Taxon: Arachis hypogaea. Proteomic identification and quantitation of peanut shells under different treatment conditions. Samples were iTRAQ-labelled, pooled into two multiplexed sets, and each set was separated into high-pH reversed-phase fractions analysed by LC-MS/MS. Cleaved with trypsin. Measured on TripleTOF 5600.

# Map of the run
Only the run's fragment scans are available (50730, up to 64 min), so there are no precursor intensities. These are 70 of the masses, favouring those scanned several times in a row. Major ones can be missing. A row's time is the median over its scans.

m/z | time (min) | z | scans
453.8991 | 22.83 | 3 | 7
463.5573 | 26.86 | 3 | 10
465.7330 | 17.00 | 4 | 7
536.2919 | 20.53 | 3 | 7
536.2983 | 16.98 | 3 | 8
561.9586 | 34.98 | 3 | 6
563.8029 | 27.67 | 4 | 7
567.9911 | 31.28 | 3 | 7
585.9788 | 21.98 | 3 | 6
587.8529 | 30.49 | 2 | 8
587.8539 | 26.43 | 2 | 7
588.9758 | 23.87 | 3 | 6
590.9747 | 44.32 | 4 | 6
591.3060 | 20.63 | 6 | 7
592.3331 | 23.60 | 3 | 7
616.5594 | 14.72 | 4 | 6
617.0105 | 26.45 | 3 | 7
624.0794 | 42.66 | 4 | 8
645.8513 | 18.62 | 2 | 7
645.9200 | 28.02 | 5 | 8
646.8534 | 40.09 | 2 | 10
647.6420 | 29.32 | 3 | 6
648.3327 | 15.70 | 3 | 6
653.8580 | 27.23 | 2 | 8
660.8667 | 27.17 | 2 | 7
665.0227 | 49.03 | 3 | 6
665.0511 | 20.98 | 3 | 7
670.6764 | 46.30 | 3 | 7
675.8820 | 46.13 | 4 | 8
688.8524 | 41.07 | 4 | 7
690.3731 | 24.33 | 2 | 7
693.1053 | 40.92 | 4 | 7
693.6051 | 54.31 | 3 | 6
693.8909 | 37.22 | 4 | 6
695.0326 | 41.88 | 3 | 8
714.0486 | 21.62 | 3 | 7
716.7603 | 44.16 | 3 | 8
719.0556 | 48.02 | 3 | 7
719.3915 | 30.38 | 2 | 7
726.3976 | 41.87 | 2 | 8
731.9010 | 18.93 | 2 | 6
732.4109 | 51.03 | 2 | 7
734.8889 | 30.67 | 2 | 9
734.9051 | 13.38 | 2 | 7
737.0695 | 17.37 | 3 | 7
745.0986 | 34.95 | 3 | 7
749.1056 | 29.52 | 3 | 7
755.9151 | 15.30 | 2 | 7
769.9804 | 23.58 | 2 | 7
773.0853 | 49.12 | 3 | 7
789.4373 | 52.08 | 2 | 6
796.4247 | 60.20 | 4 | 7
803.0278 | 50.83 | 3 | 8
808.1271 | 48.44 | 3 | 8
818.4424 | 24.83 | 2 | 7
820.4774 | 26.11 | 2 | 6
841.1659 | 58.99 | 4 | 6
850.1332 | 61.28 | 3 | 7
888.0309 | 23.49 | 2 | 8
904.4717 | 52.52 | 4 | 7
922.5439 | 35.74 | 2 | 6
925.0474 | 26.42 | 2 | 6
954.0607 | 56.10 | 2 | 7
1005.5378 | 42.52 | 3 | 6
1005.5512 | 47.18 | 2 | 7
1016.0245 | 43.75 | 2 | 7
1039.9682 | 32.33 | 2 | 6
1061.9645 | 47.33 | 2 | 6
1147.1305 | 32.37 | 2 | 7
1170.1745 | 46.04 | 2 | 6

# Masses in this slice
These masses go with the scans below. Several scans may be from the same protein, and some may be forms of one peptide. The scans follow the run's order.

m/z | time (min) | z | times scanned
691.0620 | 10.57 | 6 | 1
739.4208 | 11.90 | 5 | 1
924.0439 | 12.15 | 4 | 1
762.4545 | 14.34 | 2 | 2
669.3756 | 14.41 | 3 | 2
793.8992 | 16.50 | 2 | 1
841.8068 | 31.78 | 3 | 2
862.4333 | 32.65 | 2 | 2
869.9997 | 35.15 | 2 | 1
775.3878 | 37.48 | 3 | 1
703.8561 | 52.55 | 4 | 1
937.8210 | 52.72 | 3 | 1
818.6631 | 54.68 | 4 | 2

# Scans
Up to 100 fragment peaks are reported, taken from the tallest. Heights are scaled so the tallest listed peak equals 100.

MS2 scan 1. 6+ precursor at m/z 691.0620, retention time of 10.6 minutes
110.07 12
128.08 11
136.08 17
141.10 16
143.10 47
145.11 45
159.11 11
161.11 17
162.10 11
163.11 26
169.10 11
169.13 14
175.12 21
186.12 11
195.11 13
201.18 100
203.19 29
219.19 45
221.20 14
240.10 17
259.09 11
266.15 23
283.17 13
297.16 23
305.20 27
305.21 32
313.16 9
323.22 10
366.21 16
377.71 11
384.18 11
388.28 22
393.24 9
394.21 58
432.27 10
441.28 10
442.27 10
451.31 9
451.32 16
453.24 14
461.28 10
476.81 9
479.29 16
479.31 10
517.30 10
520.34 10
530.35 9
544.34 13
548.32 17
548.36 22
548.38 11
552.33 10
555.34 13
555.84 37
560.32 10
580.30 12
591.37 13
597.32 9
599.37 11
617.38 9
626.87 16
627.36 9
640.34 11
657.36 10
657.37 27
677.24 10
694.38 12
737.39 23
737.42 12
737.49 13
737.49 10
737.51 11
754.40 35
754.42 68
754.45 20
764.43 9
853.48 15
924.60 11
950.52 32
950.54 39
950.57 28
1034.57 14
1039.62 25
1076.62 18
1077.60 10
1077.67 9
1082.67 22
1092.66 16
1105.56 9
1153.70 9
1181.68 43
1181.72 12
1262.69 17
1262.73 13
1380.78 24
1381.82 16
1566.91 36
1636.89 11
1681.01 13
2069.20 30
Proposed peptide: (+304.21)-K(+304.21)GSASAAAQQQK(+304.21)PPAQLPSK(+304.21)PVPPSQAVR (99%)
From: Hyaluronan/mRNA-binding protein domain-containing protein (Ahy_B09g095376, A0A444XDN9)
Ions assigned:
* 175.12 = y1
* 560.32 = y5
* 657.37 = y6
* 754.42 = y7
* 377.71 = y7++
* 853.48 = y8
* 950.54 = y9
* 1566.91 = y12
* 737.51 = b1
* 441.28 = b3++
* 476.81 = b4++
* 1039.62 = b5
* 555.84 = b6++
* 1181.72 = b7
* 591.37 = b7++
* 626.87 = b8++
* 1380.78 = b9
* 1636.89 = b11
* 2069.20 = b12
* 640.34 = y6-NH3
* 737.39 = y7-NH3
* 432.27 = b3-H2O++
* 1092.66 = b6-H2O
* 266.15 = PPA internal
* 384.18 = PSQA internal
* 394.21 = PPAQ internal
* 305.21 = whole tag

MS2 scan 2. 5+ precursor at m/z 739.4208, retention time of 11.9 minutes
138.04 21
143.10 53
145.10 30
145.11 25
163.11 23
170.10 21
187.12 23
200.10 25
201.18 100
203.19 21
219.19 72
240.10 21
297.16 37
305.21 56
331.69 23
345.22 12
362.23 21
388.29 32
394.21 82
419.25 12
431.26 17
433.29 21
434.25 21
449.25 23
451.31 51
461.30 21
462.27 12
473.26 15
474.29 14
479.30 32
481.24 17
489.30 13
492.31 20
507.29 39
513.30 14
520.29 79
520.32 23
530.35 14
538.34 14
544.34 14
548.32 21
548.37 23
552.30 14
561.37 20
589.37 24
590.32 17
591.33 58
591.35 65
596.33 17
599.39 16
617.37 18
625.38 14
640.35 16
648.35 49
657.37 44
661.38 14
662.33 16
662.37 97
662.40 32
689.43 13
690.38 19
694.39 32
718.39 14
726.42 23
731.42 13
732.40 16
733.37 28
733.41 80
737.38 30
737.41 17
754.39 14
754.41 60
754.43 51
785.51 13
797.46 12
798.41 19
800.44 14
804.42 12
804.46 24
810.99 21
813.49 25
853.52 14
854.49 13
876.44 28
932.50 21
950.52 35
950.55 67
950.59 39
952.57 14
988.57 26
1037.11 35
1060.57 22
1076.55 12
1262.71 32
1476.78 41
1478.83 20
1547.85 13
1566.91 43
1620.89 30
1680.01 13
Proposed peptide: (+304.21)-GSAAAAAQQQK(+304.21)PPAQLPSK(+304.21)PVPPSQAVR (99%)
From: a variant or close relative of Hyaluronan/mRNA-binding protein domain-containing protein (Ahy_B09g095376, A0A444XDN9)
Ions assigned:
* 345.22 = y3
* 657.37 = y6
* 754.43 = y7
* 950.55 = y9
* 1566.91 = y12
* 1680.01 = y13
* 988.57 = y16++
* 1037.11 = y17++
* 362.23 = b1
* 520.29 = b3
* 591.35 = b4
* 662.37 = b5
* 733.41 = b6
* 804.46 = b7
* 932.50 = b8
* 1060.57 = b9
* 726.42 = y11-H2O++
* 431.26 = b2-H2O
* 492.31 = a3
* 297.16 = PAQ internal
* 394.21 = PPAQ internal
* 481.24 = PPSQA internal
* 507.29 = PPAQL internal
* 305.21 = whole tag

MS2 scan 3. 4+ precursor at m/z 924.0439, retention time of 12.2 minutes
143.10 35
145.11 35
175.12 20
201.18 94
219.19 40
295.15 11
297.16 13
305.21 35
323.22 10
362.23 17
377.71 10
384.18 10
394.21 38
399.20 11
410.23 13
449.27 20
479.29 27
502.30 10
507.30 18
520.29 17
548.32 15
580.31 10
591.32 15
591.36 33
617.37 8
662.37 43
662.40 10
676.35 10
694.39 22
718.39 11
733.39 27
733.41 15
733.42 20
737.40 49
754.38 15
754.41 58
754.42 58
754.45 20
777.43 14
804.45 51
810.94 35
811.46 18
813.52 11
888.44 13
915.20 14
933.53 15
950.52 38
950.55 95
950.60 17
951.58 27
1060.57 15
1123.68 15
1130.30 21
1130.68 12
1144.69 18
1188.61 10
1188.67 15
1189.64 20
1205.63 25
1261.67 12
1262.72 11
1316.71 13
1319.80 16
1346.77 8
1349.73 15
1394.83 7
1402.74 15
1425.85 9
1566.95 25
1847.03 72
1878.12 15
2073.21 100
The same neutral mass as scan 2, at another charge and at about the same time. The peaks in common include scan 2's b1, b3, b5, b6, b7, b9, y7 and y9.
Proposed peptide: (+304.21)-GSAAAAAQQQK(+304.21)PPAQLPSK(+304.21)PVPPSQAVR (90%)
From: a variant or close relative of Hyaluronan/mRNA-binding protein domain-containing protein (Ahy_B09g095376, A0A444XDN9)
Ions assigned:
* 175.12 = y1
* 754.42 = y7
* 377.71 = y7++
* 950.55 = y9
* 1566.95 = y12
* 2073.21 = y17
* 362.23 = b1
* 449.27 = b2
* 520.29 = b3
* 662.37 = b5
* 733.41 = b6
* 804.45 = b7
* 1060.57 = b9
* 1188.61 = b10
* 915.20 = b19+++
* 737.40 = y7-NH3
* 933.53 = y9-NH3
* 297.16 = PAQ internal
* 399.20 = AAQQ internal
* 305.21 = whole tag

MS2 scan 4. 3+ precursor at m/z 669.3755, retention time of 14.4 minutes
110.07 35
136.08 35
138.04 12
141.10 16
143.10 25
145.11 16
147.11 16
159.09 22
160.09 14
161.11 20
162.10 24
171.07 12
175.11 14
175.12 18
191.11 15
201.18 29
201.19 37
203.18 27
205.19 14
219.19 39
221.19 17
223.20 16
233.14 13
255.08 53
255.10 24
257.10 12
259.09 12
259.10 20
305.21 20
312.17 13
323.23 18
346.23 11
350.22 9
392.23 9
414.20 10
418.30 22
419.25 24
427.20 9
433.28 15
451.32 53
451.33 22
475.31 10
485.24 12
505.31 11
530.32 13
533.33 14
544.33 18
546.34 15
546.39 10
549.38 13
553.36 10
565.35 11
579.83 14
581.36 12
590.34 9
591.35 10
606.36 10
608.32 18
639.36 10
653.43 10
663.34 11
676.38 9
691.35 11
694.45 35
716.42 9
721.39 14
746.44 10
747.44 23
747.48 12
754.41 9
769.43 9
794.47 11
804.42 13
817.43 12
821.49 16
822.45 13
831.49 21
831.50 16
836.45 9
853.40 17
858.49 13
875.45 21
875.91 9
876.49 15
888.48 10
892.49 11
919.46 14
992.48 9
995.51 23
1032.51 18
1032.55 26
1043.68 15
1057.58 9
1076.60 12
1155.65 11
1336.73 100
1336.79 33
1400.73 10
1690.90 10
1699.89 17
Proposed peptide: (+304.21)-LYLHVGGNTPQAK(+304.21) (99%)
From: Uncharacterized protein (Ahy_A08g037904, A0A445BSA2)
Ions assigned:
* 451.32 = y1
* 747.48 = y4
* 1076.60 = y8
* 418.30 = b1
* 581.36 = b2
* 694.45 = b3
* 831.50 = b4
* 579.83 = b8++
* 831.49 = y5-NH3
* 769.43 = b12-H2O++
* 553.36 = a2
* 110.07 = Imm-H
* 136.08 = Imm-Y
* 305.21 = whole tag

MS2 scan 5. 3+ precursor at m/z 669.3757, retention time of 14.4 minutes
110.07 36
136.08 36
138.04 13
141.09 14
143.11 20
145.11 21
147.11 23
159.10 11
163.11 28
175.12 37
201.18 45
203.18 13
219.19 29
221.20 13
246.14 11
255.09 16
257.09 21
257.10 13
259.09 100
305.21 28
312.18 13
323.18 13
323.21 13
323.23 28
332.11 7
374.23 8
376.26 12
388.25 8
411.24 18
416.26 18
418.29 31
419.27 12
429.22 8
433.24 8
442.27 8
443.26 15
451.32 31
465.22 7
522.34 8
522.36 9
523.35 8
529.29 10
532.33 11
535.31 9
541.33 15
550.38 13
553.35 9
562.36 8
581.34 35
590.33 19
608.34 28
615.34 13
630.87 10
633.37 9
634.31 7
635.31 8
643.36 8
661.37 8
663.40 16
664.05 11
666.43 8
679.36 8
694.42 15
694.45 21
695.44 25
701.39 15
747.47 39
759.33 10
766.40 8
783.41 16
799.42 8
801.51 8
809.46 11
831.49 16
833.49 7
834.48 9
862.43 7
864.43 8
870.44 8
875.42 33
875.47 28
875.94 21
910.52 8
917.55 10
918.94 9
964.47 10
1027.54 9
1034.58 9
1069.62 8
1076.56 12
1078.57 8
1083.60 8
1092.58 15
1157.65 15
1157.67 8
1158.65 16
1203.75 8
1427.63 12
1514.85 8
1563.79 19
Same precursor as scan 4 and at about the same time. Recurring here: scan 4's b1, b3, b4, y1 and y4.
Proposed peptide: (+304.21)-LYLHVGGNTPQAK(+304.21) (98%)
From: Uncharacterized protein (Ahy_A08g037904, A0A445BSA2)
Ions assigned:
* 451.32 = y1
* 522.36 = y2
* 747.47 = y4
* 374.23 = y4++
* 418.29 = b1
* 694.45 = b3
* 831.49 = b4
* 416.26 = b4++
* 1158.65 = b8
* 1157.65 = y9-H2O
* 553.35 = a2
* 666.43 = a3
* 663.40 = precursor-H2O+++
* 110.07 = Imm-H
* 136.08 = Imm-Y
* 305.21 = whole tag

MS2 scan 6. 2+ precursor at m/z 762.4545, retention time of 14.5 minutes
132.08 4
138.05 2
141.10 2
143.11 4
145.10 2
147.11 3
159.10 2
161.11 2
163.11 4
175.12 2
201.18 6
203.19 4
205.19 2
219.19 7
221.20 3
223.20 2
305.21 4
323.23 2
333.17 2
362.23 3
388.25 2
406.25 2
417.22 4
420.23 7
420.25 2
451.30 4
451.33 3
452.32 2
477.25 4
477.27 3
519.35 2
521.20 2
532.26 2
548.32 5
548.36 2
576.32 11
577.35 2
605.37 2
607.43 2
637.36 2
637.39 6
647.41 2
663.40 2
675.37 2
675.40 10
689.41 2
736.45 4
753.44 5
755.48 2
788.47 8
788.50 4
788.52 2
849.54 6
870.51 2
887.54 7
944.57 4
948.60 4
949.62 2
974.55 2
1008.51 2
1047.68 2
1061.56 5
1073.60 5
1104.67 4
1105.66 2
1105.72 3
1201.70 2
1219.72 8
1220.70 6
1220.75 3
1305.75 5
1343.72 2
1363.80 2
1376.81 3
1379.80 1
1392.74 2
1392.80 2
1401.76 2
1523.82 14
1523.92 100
Proposed peptide: (+304.21)-DGVVLVGEK(+304.21) (99%)
From: Proteasome alpha-type subunits domain-containing protein (Ahy_B02g061349, A0A445AKS9)
Ions assigned:
* 637.39 = y3
* 736.45 = y4
* 849.54 = y5
* 948.60 = y6
* 1047.68 = y7
* 1104.67 = y8
* 420.23 = b1
* 576.32 = b3
* 675.40 = b4
* 788.47 = b5
* 887.54 = b6
* 944.57 = b7
* 1073.60 = b8
* 548.32 = a3
* 1523.92 = precursor
* 305.21 = whole tag

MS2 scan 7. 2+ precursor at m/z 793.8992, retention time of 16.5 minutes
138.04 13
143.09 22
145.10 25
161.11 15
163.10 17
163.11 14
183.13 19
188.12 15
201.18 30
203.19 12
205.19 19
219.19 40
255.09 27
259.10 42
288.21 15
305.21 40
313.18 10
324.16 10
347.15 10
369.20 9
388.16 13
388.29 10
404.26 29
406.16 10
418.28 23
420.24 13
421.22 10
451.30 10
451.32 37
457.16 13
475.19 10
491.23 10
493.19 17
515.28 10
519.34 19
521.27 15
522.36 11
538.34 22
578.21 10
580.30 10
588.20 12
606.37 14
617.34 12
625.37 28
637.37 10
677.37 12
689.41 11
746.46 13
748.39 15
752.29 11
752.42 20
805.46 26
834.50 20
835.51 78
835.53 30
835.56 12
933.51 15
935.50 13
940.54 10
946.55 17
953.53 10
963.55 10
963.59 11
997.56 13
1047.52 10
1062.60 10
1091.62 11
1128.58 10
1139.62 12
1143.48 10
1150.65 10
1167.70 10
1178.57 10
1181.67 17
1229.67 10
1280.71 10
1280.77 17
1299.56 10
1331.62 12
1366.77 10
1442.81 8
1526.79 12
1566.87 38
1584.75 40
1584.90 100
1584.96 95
Proposed peptide: EFESMQPLSSK(+304.21) (99%)
From: Hyaluronan/mRNA-binding protein domain-containing protein (Ahy_B09g095376, A0A444XDN9)
Ions assigned:
* 451.32 = y1
* 538.34 = y2
* 835.51 = y5
* 963.59 = y6
* 1181.67 = y8
* 406.16 = b3
* 493.19 = b4
* 752.29 = b6
* 946.55 = y6-NH3
* 259.10 = b2-H2O
* 475.19 = b4-H2O
* 305.21 = whole tag

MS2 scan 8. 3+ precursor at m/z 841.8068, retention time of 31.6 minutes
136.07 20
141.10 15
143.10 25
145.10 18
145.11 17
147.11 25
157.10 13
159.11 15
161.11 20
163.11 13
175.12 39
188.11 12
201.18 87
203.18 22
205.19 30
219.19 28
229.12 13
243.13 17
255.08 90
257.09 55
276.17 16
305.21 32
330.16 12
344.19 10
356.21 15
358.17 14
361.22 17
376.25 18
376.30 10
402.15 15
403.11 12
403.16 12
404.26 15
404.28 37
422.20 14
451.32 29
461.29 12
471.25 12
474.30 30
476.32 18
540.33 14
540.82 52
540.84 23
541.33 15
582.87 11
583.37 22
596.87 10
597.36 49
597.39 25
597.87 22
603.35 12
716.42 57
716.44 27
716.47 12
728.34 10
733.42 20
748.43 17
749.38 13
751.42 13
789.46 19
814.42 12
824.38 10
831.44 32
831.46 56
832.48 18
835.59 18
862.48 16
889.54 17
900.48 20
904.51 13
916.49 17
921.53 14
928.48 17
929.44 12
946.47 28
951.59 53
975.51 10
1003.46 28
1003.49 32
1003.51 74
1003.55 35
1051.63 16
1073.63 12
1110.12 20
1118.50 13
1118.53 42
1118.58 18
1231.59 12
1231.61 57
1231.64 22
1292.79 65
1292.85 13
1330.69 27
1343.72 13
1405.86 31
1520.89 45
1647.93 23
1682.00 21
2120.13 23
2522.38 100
Proposed peptide: (+304.21)-VK(+304.21)DELVLDGN(+0.98)DIELVSR (98%)
From: Large ribosomal subunit protein uL6 alpha-beta domain-containing protein (Ahy_A04g020925, A0A445DIT9)
Ions assigned:
* 175.12 = y1
* 361.22 = y3
* 474.30 = y4
* 603.35 = y5
* 716.42 = y6
* 831.46 = y7
* 946.47 = y8
* 1003.51 = y9
* 1118.53 = y10
* 1231.61 = y11
* 1330.69 = y12
* 2120.13 = y16
* 404.28 = b1
* 1292.79 = b6
* 1405.86 = b7
* 1520.89 = b8
* 789.46 = b9++
* 904.51 = b11++
* 814.42 = y7-NH3
* 928.48 = y8-H2O
* 929.44 = y8-NH3
* 305.21 = whole tag

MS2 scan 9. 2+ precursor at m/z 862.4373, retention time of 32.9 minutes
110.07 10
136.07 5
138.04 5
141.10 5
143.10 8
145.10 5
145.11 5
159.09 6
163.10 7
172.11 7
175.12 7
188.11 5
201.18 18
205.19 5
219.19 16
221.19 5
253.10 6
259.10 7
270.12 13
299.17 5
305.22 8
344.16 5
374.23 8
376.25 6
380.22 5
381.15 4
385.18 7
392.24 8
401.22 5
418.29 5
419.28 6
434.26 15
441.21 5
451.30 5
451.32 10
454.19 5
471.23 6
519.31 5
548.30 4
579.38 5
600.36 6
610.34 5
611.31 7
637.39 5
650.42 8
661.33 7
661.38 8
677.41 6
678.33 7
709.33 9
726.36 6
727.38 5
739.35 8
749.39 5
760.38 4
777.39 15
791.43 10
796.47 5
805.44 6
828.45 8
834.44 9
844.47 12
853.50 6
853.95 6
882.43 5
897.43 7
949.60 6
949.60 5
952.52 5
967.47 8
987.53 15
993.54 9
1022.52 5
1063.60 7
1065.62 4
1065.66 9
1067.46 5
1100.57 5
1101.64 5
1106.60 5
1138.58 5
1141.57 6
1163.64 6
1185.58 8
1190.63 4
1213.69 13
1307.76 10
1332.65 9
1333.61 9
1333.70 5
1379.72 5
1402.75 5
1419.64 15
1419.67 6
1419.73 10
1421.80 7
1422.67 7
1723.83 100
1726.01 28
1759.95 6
Proposed peptide: (+304.21)-SFAFASVESSMTR (40%); else another sequence or form (60%)
From: Golgin candidate 6 (Ahy_B05g074471, A0A444YYY1), if the peptide is right
Ions assigned:
* 175.12 = y1
* 967.47 = y9
* 1185.58 = y11
* 1332.65 = y12
* 392.24 = b1
* 610.34 = b3
* 828.45 = b5

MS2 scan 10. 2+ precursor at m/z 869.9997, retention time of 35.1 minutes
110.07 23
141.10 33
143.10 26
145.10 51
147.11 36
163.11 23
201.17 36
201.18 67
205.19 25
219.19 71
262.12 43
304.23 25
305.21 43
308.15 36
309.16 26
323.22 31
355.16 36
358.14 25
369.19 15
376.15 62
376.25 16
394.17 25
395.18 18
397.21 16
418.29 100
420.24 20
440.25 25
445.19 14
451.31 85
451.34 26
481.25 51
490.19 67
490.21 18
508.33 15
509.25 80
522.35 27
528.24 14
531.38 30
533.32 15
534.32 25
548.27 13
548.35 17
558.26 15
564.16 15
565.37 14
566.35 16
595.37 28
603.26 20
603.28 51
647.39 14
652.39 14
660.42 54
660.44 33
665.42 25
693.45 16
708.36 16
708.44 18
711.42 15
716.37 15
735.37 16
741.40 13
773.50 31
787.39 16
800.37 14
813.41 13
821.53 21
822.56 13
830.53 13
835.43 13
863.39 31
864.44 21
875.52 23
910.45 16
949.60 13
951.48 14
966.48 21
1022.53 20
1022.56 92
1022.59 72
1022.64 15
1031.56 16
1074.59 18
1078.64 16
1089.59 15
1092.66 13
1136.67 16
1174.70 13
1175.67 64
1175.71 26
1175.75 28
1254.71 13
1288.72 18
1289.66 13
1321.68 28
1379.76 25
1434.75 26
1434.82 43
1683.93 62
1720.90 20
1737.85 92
Proposed peptide: (+304.21)-LLELGEDVDK(+304.21) (90%)
From: Golgin candidate 6 (Ahy_B05g074471, A0A444YYY1)
Ions assigned:
* 451.31 = y1
* 566.35 = y2
* 665.42 = y3
* 966.48 = y6
* 1321.68 = y9
* 418.29 = b1
* 531.38 = b2
* 660.42 = b3
* 773.50 = b4
* 830.53 = b5
* 1074.59 = b7
* 647.39 = y3-H2O
* 305.21 = whole tag

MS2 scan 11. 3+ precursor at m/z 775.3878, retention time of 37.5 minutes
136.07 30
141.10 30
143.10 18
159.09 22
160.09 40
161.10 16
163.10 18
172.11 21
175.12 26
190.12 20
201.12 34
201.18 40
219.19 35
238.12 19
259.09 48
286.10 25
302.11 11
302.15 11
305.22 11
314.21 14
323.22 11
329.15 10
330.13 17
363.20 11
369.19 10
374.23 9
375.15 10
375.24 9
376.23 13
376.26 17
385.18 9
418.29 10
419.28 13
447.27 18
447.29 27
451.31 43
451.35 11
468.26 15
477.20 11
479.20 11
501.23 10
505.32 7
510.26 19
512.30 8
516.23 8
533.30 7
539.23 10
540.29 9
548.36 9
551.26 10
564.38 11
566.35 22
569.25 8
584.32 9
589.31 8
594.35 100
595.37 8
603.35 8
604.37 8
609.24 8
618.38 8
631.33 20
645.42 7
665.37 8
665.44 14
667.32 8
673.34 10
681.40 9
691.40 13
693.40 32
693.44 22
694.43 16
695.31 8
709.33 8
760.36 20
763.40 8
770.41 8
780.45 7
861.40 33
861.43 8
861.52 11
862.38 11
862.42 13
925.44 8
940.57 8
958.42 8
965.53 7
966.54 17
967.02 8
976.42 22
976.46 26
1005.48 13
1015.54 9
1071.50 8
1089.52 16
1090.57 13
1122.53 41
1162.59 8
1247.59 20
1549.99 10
Proposed peptide: (+304.21)-AAFVPASESALDTSYFTSR (99%)
From: non-specific serine/threonine protein kinase (Ahy_A05g022775, A0A445D1U0)
Ions assigned:
* 175.12 = y1
* 363.20 = y3
* 510.26 = y4
* 673.34 = y5
* 760.36 = y6
* 861.40 = y7
* 976.42 = y8
* 1089.52 = y9
* 1247.59 = y11
* 447.29 = b2
* 594.35 = b3
* 861.52 = b6
* 958.42 = y8-H2O
* 1071.50 = y9-H2O
* 419.28 = a2
* 566.35 = a3
* 1162.59 = precursor++
* 136.07 = Imm-Y

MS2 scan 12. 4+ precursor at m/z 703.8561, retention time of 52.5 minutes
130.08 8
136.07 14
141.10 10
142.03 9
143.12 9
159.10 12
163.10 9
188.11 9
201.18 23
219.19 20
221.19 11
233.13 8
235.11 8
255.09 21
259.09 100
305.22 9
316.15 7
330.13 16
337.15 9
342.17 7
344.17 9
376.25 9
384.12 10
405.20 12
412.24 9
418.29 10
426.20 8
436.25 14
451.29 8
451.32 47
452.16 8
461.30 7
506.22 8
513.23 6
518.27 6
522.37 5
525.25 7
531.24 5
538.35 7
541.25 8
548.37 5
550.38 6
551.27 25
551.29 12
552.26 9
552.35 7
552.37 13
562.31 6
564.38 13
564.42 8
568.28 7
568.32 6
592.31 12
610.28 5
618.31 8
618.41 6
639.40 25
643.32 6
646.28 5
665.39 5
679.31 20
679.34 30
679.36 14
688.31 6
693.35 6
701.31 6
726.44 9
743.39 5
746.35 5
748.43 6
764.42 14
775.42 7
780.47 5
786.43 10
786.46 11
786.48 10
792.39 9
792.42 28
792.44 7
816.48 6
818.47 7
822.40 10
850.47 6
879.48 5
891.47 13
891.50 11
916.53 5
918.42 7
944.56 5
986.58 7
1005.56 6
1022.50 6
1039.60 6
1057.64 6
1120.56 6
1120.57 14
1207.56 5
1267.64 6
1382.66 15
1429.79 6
Proposed peptide: (+304.21)-MDQLVNDFDPSSTASIFSTK(+304.21) via the M+1 peak (99%)
From: Phytanoyl-CoA dioxygenase (Ahy_B04g070811, A0A444ZJ21)
Ions assigned:
* 451.32 = y1
* 552.37 = y2
* 639.40 = y3
* 786.46 = y4
* 986.58 = y6
* 1057.64 = y7
* 1429.79 = y11
* 436.25 = b1
* 551.27 = b2
* 679.34 = b3
* 792.42 = b4
* 891.50 = b5
* 1120.56 = b7
* 1267.64 = b8
* 1382.66 = b9
* 1039.60 = y7-H2O
* 531.24 = PSSTAS internal

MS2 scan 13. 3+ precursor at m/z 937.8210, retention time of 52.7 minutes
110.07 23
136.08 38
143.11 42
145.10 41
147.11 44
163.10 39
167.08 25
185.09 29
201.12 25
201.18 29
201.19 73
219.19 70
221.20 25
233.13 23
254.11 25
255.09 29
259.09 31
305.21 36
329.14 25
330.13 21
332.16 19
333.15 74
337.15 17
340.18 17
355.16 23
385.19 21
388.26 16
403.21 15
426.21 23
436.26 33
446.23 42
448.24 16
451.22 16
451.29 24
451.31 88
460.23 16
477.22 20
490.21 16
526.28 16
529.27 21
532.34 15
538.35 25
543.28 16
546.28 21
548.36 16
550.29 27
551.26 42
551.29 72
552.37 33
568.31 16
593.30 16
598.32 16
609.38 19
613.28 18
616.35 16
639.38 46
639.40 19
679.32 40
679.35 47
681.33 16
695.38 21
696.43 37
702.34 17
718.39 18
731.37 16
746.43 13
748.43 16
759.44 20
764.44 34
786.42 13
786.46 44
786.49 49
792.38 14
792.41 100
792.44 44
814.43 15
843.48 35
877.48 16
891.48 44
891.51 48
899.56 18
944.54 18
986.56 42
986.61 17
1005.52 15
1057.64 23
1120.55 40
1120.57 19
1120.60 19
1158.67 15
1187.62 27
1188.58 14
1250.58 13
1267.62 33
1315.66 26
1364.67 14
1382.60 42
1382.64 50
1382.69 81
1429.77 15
Proposed peptide: (+304.21)-MDQLVNDFDPSSTASIFSTK(+304.21) (99%)
From: Phytanoyl-CoA dioxygenase (Ahy_B04g070811, A0A444ZJ21)
Ions assigned:
* 451.31 = y1
* 552.37 = y2
* 639.40 = y3
* 786.46 = y4
* 899.56 = y5
* 986.56 = y6
* 1057.64 = y7
* 1158.67 = y8
* 1429.77 = y11
* 1188.58 = y19++
* 436.26 = b1
* 551.29 = b2
* 679.35 = b3
* 792.41 = b4
* 891.48 = b5
* 1005.52 = b6
* 1120.57 = b7
* 1267.62 = b8
* 1382.64 = b9
* 1250.58 = b8-NH3

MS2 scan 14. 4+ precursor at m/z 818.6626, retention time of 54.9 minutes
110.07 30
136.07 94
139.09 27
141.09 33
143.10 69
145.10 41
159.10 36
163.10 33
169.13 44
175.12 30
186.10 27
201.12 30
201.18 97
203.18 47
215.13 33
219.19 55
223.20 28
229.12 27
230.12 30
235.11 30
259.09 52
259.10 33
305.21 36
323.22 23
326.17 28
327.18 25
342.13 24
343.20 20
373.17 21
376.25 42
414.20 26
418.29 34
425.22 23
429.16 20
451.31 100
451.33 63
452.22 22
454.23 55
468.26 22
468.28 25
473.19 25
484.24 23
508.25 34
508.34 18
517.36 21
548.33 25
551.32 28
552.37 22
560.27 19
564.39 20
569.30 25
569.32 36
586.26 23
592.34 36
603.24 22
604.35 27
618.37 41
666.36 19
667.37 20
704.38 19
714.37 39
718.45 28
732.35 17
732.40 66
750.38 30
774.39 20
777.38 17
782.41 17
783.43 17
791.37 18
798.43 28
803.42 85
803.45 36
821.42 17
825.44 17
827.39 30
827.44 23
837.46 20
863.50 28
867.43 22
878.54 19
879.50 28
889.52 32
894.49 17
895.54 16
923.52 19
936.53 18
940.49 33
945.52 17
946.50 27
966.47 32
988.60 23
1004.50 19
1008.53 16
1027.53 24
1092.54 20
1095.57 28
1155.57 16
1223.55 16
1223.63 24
Proposed peptide: (+304.21)-YTYAYQEPMPVEQLVQSLC(+57.02)DTK(+304.21) (90%)
From: Proteasome alpha-type subunits domain-containing protein (Ahy_B02g061349, A0A445AKS9)
Ions assigned:
* 451.31 = y1
* 552.37 = y2
* 827.44 = y4
* 940.49 = y5
* 1027.53 = y6
* 468.28 = b1
* 569.32 = b2
* 732.40 = b3
* 803.42 = b4
* 569.30 = y7-H2O++
* 551.32 = b2-H2O
* 714.37 = b3-H2O
* 136.07 = Imm-Y

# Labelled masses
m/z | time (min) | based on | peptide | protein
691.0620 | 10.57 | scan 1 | (+304.21)-K(+304.21)GSASAAAQQQK(+304.21)PPAQLPSK(+304.21)PVPPSQAVR | Hyaluronan/mRNA-binding protein domain-containing protein (A0A444XDN9)
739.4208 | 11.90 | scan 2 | (+304.21)-GSAAAAAQQQK(+304.21)PPAQLPSK(+304.21)PVPPSQAVR | a variant or close relative of Hyaluronan/mRNA-binding protein domain-containing protein (A0A444XDN9)
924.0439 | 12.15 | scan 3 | (+304.21)-GSAAAAAQQQK(+304.21)PPAQLPSK(+304.21)PVPPSQAVR | a variant or close relative of Hyaluronan/mRNA-binding protein domain-containing protein (A0A444XDN9)
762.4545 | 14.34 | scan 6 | (+304.21)-DGVVLVGEK(+304.21) | Proteasome alpha-type subunits domain-containing protein (A0A445AKS9)
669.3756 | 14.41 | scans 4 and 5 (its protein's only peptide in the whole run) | (+304.21)-LYLHVGGNTPQAK(+304.21) | Uncharacterized protein (A0A445BSA2) (rests on one peptide)
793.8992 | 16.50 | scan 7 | EFESMQPLSSK(+304.21) | Hyaluronan/mRNA-binding protein domain-containing protein (A0A444XDN9)
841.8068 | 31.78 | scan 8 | (+304.21)-VK(+304.21)DELVLDGN(+0.98)DIELVSR | Large ribosomal subunit protein uL6 alpha-beta domain-containing protein (A0A445DIT9)
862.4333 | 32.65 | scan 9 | (+304.21)-SFAFASVESSMTR (only a guess) | Golgin candidate 6 (A0A444YYY1), if the peptide is right
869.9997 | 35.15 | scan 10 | (+304.21)-LLELGEDVDK(+304.21) | Golgin candidate 6 (A0A444YYY1)
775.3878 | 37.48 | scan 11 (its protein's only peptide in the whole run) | (+304.21)-AAFVPASESALDTSYFTSR | non-specific serine/threonine protein kinase (A0A445D1U0) (rests on one peptide)
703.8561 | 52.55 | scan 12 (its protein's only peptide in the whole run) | (+304.21)-MDQLVNDFDPSSTASIFSTK(+304.21) via the M+1 peak | Phytanoyl-CoA dioxygenase (A0A444ZJ21) (rests on one peptide)
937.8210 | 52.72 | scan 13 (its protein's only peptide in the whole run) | (+304.21)-MDQLVNDFDPSSTASIFSTK(+304.21) | Phytanoyl-CoA dioxygenase (A0A444ZJ21) (rests on one peptide)
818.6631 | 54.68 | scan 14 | (+304.21)-YTYAYQEPMPVEQLVQSLC(+57.02)DTK(+304.21) | Proteasome alpha-type subunits domain-containing protein (A0A445AKS9)

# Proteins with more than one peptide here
- Scans 1, 2, 3 and 7: 3 peptides of Hyaluronan/mRNA-binding protein domain-containing protein (Ahy_B09g095376, A0A444XDN9) or of its close relatives.
- Scans 6 and 14: 2 peptides of Proteasome alpha-type subunits domain-containing protein (Ahy_B02g061349, A0A445AKS9). These scans cover residues 122-130 and 178-199 of its 331 residues.